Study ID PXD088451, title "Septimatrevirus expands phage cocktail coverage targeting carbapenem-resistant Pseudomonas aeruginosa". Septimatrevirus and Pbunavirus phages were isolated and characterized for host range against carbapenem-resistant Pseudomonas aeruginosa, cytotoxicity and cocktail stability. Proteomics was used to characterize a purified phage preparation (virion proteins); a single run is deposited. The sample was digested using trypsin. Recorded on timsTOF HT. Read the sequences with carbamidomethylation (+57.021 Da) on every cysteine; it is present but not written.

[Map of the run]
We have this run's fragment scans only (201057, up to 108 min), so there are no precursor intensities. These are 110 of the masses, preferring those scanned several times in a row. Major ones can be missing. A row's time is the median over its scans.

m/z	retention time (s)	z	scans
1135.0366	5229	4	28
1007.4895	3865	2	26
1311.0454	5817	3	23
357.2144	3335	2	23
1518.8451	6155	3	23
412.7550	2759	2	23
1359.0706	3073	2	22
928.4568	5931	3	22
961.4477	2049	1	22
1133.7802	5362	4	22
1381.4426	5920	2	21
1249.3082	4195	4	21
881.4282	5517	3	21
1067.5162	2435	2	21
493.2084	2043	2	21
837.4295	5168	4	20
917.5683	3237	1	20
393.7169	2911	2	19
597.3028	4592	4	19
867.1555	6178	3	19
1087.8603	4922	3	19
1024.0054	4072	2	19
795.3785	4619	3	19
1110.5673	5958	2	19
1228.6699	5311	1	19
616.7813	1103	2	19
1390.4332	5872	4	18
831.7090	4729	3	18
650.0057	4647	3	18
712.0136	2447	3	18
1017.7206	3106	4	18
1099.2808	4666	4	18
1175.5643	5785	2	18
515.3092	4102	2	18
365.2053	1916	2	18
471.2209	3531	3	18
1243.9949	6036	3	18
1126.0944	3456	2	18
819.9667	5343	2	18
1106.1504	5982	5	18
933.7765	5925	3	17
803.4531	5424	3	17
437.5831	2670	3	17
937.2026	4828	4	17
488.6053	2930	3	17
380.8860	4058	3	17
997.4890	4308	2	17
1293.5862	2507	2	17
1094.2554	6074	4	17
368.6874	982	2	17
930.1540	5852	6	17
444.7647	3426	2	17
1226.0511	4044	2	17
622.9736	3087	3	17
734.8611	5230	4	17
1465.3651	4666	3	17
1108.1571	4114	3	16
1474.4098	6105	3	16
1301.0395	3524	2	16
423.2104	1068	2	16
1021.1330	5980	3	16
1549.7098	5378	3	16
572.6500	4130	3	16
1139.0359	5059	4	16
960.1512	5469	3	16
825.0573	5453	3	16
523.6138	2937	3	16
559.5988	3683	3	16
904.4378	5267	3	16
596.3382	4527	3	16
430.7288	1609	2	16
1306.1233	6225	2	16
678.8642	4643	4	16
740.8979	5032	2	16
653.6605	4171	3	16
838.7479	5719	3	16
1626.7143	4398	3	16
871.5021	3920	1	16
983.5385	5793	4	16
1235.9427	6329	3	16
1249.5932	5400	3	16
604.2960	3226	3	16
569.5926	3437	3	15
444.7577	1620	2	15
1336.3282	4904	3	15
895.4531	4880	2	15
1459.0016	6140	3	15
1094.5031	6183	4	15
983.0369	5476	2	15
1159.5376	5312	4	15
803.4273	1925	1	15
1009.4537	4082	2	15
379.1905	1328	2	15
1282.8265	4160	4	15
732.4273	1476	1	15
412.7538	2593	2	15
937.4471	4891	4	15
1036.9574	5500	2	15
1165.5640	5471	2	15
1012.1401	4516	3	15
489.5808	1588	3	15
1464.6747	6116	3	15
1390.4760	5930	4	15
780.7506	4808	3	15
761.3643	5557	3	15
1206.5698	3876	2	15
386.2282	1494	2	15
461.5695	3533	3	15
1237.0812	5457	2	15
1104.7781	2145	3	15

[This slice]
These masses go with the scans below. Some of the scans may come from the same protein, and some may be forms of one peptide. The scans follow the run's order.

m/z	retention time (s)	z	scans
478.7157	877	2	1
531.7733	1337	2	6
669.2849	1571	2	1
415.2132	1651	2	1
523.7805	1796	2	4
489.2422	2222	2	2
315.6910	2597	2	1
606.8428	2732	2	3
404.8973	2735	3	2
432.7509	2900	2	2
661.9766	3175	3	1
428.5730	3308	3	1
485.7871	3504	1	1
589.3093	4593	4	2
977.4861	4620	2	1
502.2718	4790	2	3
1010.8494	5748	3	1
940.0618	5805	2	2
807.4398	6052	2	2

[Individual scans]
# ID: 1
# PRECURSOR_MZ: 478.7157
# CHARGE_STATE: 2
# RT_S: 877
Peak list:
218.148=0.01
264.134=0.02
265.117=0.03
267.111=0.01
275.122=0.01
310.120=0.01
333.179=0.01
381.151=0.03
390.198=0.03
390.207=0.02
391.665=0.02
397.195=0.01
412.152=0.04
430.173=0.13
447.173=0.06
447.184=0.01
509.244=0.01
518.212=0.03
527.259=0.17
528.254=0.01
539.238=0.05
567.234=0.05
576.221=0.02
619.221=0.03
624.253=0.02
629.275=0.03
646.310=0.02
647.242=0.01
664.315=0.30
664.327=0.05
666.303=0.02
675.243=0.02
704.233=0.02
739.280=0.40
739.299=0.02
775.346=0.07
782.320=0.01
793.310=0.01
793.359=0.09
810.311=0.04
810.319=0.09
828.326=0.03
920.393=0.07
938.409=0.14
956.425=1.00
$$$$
Peak identities: 218.15: y2+ +AK; 333.18: y3+ +D; 390.20: y4+ +G; 527.26: y5+ +H; 264.13: y5++; 664.32: y6+ +H; 793.36: y7+ +E; 430.17: b3+ +YEH; 567.23: b4+ +H; 624.25: b5+ +G; 739.28: b6+ +D; 810.32: b7+ +A; 509.24: y5-H2O+; 646.31: y6-H2O+; 775.35: y7-H2O+; 265.12: a2+; 539.24: a4+; 782.32: a7+; 956.43: precursor+; 267.11: EH internal; 381.15: HGDA internal; 447.17: HHGD internal
Leading candidate: YEHHGDAK, confident

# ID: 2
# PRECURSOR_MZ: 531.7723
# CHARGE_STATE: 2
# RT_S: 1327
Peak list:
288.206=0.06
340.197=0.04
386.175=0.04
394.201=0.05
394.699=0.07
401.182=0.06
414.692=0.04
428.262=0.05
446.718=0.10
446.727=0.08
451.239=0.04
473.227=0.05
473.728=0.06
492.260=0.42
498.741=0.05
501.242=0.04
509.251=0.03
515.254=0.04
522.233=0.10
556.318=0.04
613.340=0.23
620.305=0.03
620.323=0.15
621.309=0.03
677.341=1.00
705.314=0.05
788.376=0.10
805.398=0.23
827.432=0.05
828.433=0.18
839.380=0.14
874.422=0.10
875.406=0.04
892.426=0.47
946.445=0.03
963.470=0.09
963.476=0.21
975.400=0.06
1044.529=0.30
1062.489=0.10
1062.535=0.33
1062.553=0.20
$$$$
Peak identities: 288.21: y2+ +IR; 492.26: y4+ +GM(+15.99); 620.32: y5+ +Q; 677.34: y6+ +G; 805.40: y7+ +Q; 892.43: y8+ +S; 446.72: y8++; 963.47: y9+ +A; 428.26: y4-CH4SO+; 556.32: y5-CH4SO+; 613.34: y6-CH4SO+; 788.38: y7-NH3+; 828.43: y8-CH4SO+; 874.42: y8-H2O+; 875.41: y8-NH3+; 946.45: y9-NH3+; 473.23: y9-H2O++; 473.73: y9-NH3++; 1062.54: precursor+
Leading candidate: VASQGQGM(+15.99)IR, confident

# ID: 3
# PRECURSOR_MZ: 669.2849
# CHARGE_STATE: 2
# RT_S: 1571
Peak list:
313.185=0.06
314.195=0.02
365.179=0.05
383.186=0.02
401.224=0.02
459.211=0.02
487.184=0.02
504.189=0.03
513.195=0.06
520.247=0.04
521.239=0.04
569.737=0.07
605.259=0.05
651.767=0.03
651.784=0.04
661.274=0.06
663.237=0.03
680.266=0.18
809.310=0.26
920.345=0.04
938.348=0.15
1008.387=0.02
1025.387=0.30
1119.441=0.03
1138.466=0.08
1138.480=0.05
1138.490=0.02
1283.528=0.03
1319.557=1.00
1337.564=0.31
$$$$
Peak identities: 680.27: y5+; 809.31: y6+ +E; 938.35: y7+ +E; 1025.39: y8+ +S; 513.20: y8++; 1138.47: y9+ +I; 569.74: y9++; 605.26: y10++ +A; 313.19: b3+ +QAI; 663.24: y5-NH3+; 920.35: y7-H2O+; 504.19: y8-H2O++; 383.19: b4-NH3+; 1337.56: precursor+; 459.21: ISEE internal
Leading candidate: QAISEECESER, confident

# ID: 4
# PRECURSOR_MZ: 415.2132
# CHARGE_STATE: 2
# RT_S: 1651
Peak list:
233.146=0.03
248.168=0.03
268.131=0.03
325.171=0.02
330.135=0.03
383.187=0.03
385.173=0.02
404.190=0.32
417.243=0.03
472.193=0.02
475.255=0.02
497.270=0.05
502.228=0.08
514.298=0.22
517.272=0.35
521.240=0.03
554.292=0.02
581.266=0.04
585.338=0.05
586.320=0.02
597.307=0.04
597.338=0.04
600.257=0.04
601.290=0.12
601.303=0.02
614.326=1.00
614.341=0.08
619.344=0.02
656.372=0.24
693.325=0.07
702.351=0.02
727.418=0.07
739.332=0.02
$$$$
Peak identities: 404.19: y4+; 517.27: y5+ +L; 614.33: y6+ +P; 330.14: y3-NH3+; 597.31: y6-NH3+; 581.27: b6-NH3+
Leading candidate: TNPLGDGR, possible
Protein: Phage protein (A0AB39AID2, Pseudomonas phage Baskent_P2_ICU), if the peptide is right

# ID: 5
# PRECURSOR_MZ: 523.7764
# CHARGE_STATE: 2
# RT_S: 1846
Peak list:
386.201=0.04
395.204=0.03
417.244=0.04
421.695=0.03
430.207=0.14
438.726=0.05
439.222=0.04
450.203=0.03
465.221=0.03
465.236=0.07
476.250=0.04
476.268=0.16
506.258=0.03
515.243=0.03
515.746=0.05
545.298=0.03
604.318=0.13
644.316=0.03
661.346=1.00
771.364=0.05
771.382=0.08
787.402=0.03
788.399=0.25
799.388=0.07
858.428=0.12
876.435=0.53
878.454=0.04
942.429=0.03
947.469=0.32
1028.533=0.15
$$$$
Against scan 2, this peptide measures about 15.99 Da lighter. Moved by the same mass, divided by the ion's charge: that scan's y4+ to 476.27, y5+ to 604.32, y6+ to 661.35, y8+ to 876.44, y8++ to 438.73.
Peak identities: 476.27: y4+; 604.32: y5+ +Q; 661.35: y6+ +G; 395.20: y7++ +Q; 876.44: y8+ +S; 438.73: y8++; 947.47: y9+ +A; 386.20: b4+; 644.32: y6-NH3+; 858.43: y8-H2O+; 430.21: y8-NH3++; 465.24: y9-H2O++
Leading candidate: VASQGQGMIR, confident

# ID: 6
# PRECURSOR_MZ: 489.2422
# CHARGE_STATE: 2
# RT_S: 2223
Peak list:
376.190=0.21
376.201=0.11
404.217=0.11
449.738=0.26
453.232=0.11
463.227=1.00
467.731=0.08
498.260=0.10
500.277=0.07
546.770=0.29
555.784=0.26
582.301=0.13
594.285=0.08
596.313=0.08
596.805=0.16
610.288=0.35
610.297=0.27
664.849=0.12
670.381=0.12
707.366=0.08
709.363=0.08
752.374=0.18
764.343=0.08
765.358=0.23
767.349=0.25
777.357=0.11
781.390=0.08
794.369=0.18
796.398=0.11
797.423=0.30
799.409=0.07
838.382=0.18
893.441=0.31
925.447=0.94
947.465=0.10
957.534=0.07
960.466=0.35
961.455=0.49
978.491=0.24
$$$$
Peak identities: no assignments
Leading candidate: unknown

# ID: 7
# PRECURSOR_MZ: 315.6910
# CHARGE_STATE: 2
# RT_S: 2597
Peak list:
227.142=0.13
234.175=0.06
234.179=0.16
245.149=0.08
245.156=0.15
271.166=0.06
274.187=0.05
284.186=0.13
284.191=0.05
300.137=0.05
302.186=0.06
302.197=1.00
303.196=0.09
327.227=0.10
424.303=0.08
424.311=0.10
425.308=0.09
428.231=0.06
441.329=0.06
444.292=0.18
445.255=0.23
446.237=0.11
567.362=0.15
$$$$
Peak identities: no assignments
Leading candidate: unassigned

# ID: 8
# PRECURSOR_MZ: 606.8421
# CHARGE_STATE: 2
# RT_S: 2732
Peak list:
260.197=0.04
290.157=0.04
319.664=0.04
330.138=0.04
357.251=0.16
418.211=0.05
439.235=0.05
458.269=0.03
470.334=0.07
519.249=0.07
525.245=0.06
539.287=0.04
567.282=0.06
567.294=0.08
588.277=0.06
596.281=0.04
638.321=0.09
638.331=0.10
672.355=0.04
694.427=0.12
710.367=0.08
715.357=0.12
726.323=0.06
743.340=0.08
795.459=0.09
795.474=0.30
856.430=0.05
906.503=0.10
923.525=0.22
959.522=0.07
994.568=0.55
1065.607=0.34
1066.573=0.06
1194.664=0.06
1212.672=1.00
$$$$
Peak identities: 260.20: y2+ +LK; 357.25: y3+ +P; 470.33: y4+ +L; 694.43: y6+ +SH; 795.47: y7+ +T; 923.53: y8+ +Q; 994.57: y9+ +A; 1065.61: y10+ +A; 418.21: b4+; 519.25: b5+ +T; 743.34: b7+ +SH; 856.43: b8+ +L; 1066.57: b10+ +PL; 906.50: y8-NH3+; 588.28: b6-H2O+; 726.32: b7-NH3+; 715.36: a7+; 1212.67: precursor+
Leading candidate: FAAQTSHLPLK, confident

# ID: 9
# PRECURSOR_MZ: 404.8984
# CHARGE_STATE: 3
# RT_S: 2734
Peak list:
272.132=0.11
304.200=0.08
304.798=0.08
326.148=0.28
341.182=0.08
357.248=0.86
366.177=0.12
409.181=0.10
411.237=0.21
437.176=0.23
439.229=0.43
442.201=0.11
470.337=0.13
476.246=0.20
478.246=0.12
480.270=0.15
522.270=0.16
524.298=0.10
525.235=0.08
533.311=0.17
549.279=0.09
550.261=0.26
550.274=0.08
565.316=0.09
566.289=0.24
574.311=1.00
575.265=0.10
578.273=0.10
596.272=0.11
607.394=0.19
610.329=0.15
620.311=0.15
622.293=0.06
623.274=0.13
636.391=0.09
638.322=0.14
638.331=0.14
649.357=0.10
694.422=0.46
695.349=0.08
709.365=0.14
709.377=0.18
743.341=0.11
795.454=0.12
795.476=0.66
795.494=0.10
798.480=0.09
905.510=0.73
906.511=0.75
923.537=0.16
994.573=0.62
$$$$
The same neutral mass as scan 8, in a different charge state and at about the same time. The peaks in common include scan 8's b7+, y3+, y4+, y6+, y7+, y8+ and y9+.
Peak identities: 357.25: y3+ +PLK; 470.34: y4+ +L; 607.39: y5+ +H; 304.20: y5++; 694.42: y6+ +S; 795.48: y7+ +T; 923.54: y8+ +Q; 994.57: y9+ +A; 533.31: y10++ +A; 743.34: b7+; 905.51: y8-H2O+; 906.51: y8-NH3+; 524.30: y10-H2O++; 326.15: TSH internal; 439.23: TSHL internal
Leading candidate: FAAQTSHLPLK, confident

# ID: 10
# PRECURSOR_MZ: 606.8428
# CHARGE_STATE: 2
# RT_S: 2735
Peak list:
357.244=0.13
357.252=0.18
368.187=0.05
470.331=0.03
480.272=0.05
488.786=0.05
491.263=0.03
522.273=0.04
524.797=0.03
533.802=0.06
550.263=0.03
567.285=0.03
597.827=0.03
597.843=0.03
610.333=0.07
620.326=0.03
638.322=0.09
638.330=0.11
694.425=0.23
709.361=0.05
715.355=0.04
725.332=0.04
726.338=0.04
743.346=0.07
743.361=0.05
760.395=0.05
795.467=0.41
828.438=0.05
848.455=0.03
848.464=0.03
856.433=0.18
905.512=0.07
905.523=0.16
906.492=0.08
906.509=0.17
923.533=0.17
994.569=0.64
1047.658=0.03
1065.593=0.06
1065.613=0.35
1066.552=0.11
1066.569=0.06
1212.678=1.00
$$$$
Same precursor as scan 8 and at about the same time. Recurring here: that scan's b10+, y3+, y4+, y6+, y7+, y8+, y9+ and y10+.
Peak identities: 357.25: y3+ +PLK; 470.33: y4+ +L; 694.43: y6+ +SH; 795.47: y7+ +T; 923.53: y8+ +Q; 994.57: y9+ +A; 1065.61: y10+ +A; 743.35: b7+; 856.43: b8+ +L; 1066.57: b10+ +PL; 905.52: y8-H2O+; 906.51: y8-NH3+; 488.79: y9-H2O++; 524.80: y10-NH3++; 725.33: b7-H2O+; 715.36: a7+; 828.44: a8+; 597.84: precursor-H2O++; 1212.68: precursor+
Leading candidate: FAAQTSHLPLK, confident

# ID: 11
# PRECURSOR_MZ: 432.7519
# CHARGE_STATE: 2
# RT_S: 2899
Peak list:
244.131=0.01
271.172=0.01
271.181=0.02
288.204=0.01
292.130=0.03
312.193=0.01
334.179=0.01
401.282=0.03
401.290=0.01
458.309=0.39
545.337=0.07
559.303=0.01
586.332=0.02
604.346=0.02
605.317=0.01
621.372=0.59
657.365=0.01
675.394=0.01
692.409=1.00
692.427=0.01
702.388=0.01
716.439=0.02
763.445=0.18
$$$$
Peak identities: 288.20: y2+ +IR; 401.29: y3+ +L; 458.31: y4+ +G; 621.37: y5+ +Y; 692.41: y6+ +A; 763.45: y7+ +A; 244.13: b3+ +TAA; 271.17: y2-NH3+; 604.35: y5-NH3+; 292.13: AYG internal; 334.18: YGL internal
Leading candidate: TAAYGLIR, confident

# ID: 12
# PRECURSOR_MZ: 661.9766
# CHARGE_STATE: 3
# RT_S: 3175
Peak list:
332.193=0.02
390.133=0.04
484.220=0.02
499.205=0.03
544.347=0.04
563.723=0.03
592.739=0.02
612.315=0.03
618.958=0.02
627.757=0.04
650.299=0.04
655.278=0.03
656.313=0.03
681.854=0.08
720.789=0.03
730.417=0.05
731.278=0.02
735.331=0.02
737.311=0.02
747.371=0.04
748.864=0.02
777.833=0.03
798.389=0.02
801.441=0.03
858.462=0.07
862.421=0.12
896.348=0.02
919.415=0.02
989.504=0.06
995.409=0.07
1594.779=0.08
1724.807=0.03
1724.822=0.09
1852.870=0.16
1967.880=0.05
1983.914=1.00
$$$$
Peak identities: 332.19: y3+ +NAK; 544.35: y5+ +LV; 730.42: y7+ +AD; 801.44: y8+ +A; 858.46: y9+ +G; 989.50: y10+ +M; 681.85: y13++ +HHV; 747.37: y14++ +M; 1594.78: y15+ +T; 862.42: y16++ +E; 1852.87: y17+ +E; 390.13: b3+ +MEE; 896.35: b7+; 995.41: b8+ +V; 563.72: b9++ +M; 627.76: b11++ +GA; 720.79: b13++ +AD; 919.42: b17++; 1983.91: precursor+
Leading candidate: MEETMHHVMGAADLVNAK, confident

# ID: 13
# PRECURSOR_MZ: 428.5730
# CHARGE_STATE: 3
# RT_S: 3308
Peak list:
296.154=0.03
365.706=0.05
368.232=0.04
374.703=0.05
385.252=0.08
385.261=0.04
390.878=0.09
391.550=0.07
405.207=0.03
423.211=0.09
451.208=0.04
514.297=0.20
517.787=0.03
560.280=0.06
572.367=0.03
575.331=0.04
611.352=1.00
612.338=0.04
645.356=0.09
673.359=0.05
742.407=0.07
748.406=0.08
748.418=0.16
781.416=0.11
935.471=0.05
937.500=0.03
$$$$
Peak identities: 385.25: y3+ +LPR; 514.30: y4+ +E; 611.35: y5+ +P; 748.41: y6+ +H; 374.70: y6++; 390.88: y9+++ +HVW; 673.36: b5+; 368.23: y3-NH3+; 365.71: y6-H2O++; 645.36: a5+; 423.21: HVW internal
Leading candidate: LHVWHPELPR, probable
Protein: Phage protein (A0AB39AID2, Pseudomonas phage Baskent_P2_ICU)

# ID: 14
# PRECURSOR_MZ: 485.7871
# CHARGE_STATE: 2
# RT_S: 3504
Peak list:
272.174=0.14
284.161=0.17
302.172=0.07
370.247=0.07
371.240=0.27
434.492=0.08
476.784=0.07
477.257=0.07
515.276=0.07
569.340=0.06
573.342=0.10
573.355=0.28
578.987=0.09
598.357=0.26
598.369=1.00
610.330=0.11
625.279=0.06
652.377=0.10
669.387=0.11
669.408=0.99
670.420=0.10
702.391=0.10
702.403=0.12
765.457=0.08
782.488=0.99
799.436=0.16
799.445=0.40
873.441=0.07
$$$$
Peak identities: 272.17: y2+ +PR; 371.24: y3+ +V; 598.37: y5+ +NL; 669.41: y6+ +A; 782.49: y7+ +L; 302.17: b3+ +STL; 652.38: y6-NH3+; 765.46: y7-NH3+; 284.16: b3-H2O+; 476.78: precursor-H2O++
Leading candidate: STLANLVPR, confident

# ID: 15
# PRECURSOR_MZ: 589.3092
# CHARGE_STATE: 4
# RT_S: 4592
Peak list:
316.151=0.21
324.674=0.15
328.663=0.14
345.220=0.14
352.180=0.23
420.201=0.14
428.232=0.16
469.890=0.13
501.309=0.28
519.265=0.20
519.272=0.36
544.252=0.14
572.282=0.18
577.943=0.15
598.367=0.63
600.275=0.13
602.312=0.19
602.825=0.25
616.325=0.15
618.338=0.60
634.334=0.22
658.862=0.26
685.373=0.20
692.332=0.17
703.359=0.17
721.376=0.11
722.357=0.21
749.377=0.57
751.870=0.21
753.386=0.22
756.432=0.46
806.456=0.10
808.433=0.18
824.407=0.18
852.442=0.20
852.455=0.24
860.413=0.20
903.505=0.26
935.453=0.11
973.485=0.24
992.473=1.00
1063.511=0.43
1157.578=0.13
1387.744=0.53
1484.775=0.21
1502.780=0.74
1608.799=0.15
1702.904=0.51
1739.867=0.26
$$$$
Peak identities: no assignments
Leading candidate: no peptide assigned
A peptide near this m/z would explain some peaks: IAGWMVWSAR, 2+, precursor 588.80. Ions: 428.23: b4+; 519.27: y4+; 618.34: y5+; 749.38: y6+; 935.45: y7+; 992.47: y8+; 1063.51: y9+

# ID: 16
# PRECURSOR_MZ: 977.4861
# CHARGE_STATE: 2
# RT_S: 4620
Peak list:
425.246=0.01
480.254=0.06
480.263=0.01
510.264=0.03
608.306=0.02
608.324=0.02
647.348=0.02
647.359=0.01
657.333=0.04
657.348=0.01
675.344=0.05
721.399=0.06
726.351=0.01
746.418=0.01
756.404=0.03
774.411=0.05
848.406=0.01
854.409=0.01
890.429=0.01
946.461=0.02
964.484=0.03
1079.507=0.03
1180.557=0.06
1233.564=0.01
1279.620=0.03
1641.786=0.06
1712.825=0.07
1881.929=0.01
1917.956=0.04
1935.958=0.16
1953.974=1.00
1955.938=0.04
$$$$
Peak identities: 480.25: y4+; 608.32: y5+ +Q; 721.40: y6+ +L; 964.48: y8+ +NE; 1079.51: y9+ +D; 1180.56: y10+ +T; 1279.62: y11+ +V; 1641.79: y15+; 1712.83: y16+ +A; 675.34: b8+; 774.41: b9+ +V; 1233.56: b13+; 946.46: y8-H2O+; 848.41: y16-NH3++; 510.26: b7-H2O+; 657.33: b8-H2O+; 756.40: b9-H2O+; 647.35: a8+; 746.42: a9+
Leading candidate: AGLAGTGFVTDNELQSFAR, confident

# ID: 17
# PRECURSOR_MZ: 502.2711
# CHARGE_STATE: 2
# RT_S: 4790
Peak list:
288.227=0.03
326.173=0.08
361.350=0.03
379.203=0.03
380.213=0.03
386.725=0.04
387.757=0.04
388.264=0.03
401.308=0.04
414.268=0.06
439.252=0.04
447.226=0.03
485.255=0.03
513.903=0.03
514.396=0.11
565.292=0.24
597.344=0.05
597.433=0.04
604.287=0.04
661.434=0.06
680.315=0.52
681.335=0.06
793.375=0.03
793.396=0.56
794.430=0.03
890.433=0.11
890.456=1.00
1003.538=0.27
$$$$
Peak identities: 379.20: y3+ +FGR; 565.29: y4+ +W; 680.32: y5+ +D; 793.40: y6+ +L; 890.46: y7+ +P; 439.25: b4+; 1003.54: precursor+; 326.17: PLD internal
Leading candidate: LPLDWFGR, confident

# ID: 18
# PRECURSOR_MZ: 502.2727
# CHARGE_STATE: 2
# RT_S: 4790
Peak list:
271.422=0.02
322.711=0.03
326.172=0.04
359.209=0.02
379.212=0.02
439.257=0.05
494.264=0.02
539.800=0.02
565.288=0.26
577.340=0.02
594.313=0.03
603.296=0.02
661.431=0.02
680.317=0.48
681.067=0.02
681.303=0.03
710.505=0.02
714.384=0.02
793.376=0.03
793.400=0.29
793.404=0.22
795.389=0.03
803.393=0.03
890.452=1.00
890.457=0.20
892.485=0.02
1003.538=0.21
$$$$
The same precursor as scan 17 and at about the same time. Recurring here: that scan's b4+, y3+, y4+, y5+, y6+ and y7+.
Peak identities: 379.21: y3+ +FGR; 565.29: y4+ +W; 680.32: y5+ +D; 793.40: y6+ +L; 890.45: y7+ +P; 439.26: b4+; 1003.54: precursor+; 326.17: PLD internal
Leading candidate: LPLDWFGR, confident

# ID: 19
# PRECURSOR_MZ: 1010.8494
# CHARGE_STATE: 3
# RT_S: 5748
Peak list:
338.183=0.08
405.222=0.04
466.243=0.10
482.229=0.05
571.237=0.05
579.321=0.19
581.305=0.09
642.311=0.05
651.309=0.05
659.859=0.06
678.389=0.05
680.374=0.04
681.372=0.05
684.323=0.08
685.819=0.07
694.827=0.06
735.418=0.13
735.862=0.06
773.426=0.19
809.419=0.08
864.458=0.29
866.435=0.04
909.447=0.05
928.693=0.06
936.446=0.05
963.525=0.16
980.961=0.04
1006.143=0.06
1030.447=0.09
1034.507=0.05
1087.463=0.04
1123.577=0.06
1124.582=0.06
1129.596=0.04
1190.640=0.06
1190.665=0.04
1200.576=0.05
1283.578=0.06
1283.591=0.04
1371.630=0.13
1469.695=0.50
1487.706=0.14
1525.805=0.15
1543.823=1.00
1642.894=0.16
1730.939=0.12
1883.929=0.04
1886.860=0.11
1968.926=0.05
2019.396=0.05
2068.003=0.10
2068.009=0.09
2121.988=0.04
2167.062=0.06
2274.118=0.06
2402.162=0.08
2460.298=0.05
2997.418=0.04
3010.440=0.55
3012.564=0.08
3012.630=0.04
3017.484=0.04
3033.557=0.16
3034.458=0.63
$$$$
Peak identities: 338.18: y2+ +YR; 466.24: y3+ +Q; 579.32: y4+ +L; 678.39: y5+ +V; 735.42: y6+ +G; 864.46: y7+ +E; 963.53: y8+ +V; 1190.67: y10+ +QV; 659.86: y11++ +Q; 1543.82: y14+ +PAG; 1642.89: y15+ +V; 2460.30: y23+; 571.24: b6+; 684.32: b7+ +L; 1030.45: b10+ +SCV; 1087.46: b11+ +G; 1487.71: b15+; 1968.93: b20+; 2068.00: b21+ +V; 2167.06: b22+ +V; 1525.81: y14-H2O+; 1283.59: b13-H2O+; 1469.70: b15-H2O+; 581.31: PAGQQV internal
Leading candidate: DPDSGVLSCVGTLSVPAGQQVVEGVLQYR, confident

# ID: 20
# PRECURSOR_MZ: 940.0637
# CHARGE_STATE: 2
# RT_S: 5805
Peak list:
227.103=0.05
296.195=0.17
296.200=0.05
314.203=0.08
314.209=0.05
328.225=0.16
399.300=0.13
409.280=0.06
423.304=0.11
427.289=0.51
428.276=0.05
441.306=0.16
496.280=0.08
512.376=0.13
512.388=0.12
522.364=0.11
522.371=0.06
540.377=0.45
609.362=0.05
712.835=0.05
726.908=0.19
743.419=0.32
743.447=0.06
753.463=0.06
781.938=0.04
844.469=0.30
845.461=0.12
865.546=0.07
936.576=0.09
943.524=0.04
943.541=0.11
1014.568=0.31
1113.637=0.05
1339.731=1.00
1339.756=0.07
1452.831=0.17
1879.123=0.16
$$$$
Peak identities: 743.42: y7+; 844.47: y8+ +T; 943.54: y9+ +V; 1014.57: y10+ +A; 1113.64: y11+ +V; 1339.73: y13+ +PE; 1452.83: y14+ +L; 726.91: y14++; 314.21: b3+ +VTL; 427.29: b4+ +I; 540.38: b5+ +L; 865.55: b8+ +PEV; 936.58: b9+ +A; 296.20: b3-H2O+; 409.28: b4-H2O+; 522.36: b5-H2O+; 227.10: PE internal; 328.23: TLI internal; 441.31: TLIL internal; 496.28: PEVAV internal
Leading candidate: VTLILPEVAVTPAGVFPR, probable

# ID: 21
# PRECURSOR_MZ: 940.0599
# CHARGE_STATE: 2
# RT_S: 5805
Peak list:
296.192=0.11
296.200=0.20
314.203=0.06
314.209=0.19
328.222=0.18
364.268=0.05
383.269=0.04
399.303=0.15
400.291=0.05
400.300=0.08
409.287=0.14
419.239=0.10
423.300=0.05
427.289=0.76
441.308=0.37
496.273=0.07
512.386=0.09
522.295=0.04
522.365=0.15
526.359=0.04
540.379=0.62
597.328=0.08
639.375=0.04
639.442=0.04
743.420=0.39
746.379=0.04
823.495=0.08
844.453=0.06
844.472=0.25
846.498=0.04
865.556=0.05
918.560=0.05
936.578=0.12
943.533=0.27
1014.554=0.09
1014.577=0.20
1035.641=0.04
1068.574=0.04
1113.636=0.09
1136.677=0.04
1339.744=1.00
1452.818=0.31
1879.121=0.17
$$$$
Same precursor as scan 20 and at about the same time. Recurring here: scan 20's b9+, y7+, y8+, y9+, y10+, y11+, y13+ and y14+.
Peak identities: 419.24: y3+ +FPR; 743.42: y7+; 844.47: y8+ +T; 943.53: y9+ +V; 1014.58: y10+ +A; 1113.64: y11+ +V; 1339.74: y13+ +PE; 1452.82: y14+ +L; 314.21: b3+ +VTL; 427.29: b4+ +I; 540.38: b5+ +L; 865.56: b8+ +PEV; 936.58: b9+ +A; 1035.64: b10+ +V; 1136.68: b11+ +T; 296.20: b3-H2O+; 409.29: b4-H2O+; 522.37: b5-H2O+; 918.56: b9-H2O+; 328.22: TLI internal; 441.31: TLIL internal; 496.27: PEVAV internal; 597.33: PEVAVT internal
Leading candidate: VTLILPEVAVTPAGVFPR, confident

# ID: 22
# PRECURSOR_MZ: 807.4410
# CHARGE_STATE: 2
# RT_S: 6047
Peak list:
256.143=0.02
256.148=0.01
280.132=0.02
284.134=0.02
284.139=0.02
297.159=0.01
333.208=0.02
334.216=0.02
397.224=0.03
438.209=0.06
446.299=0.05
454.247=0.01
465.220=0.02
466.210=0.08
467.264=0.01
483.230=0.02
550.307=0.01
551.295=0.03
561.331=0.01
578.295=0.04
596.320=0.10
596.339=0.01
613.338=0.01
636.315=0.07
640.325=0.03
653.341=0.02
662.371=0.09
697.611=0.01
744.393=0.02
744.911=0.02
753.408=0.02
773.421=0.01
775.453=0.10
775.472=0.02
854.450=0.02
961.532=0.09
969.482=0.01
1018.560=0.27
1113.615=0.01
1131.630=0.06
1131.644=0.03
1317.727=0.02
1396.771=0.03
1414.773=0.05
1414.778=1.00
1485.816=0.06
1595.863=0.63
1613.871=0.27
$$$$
Peak identities: 333.21: y3+ +SVK; 446.30: y4+ +L; 561.33: y5+ +D; 662.37: y6+ +T; 775.45: y7+ +I; 961.53: y8+ +W; 1018.56: y9+ +G; 1131.64: y10+ +L; 1317.73: y11+ +W; 1414.77: y12+ +P; 1485.82: y13+ +A; 297.16: b3+ +QAP; 483.23: b4+ +W; 596.32: b5+ +L; 653.34: b6+ +G; 1113.62: y10-H2O+; 1396.77: y12-H2O+; 280.13: b3-NH3+; 465.22: b4-H2O+; 466.21: b4-NH3+; 636.32: b6-NH3+; 1613.87: precursor+; 397.22: PWL internal; 454.25: PWLG internal; 640.33: PWLGW internal; 753.41: PWLGWI internal
Leading candidate: QAPWLGWITDLSVK, confident

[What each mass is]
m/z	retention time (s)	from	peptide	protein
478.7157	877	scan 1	YEHHGDAK	-
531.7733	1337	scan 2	VASQGQGM(+15.99)IR	-
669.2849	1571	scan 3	QAISEECESER	-
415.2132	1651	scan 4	TNPLGDGR (only a guess)	Phage protein (A0AB39AID2), if the peptide is right
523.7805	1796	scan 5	VASQGQGMIR	-
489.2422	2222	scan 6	not assigned	-
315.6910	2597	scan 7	not assigned	-
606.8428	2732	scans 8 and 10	FAAQTSHLPLK	-
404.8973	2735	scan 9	FAAQTSHLPLK	-
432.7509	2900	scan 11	TAAYGLIR	-
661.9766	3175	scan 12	MEETMHHVMGAADLVNAK	-
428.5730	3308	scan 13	LHVWHPELPR	Phage protein (A0AB39AID2)
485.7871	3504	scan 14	STLANLVPR	-
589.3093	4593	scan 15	not assigned	-
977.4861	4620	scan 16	AGLAGTGFVTDNELQSFAR	-
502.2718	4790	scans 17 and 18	LPLDWFGR	-
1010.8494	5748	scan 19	DPDSGVLSCVGTLSVPAGQQVVEGVLQYR	-
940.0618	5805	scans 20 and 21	VTLILPEVAVTPAGVFPR	-
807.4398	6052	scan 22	QAPWLGWITDLSVK	-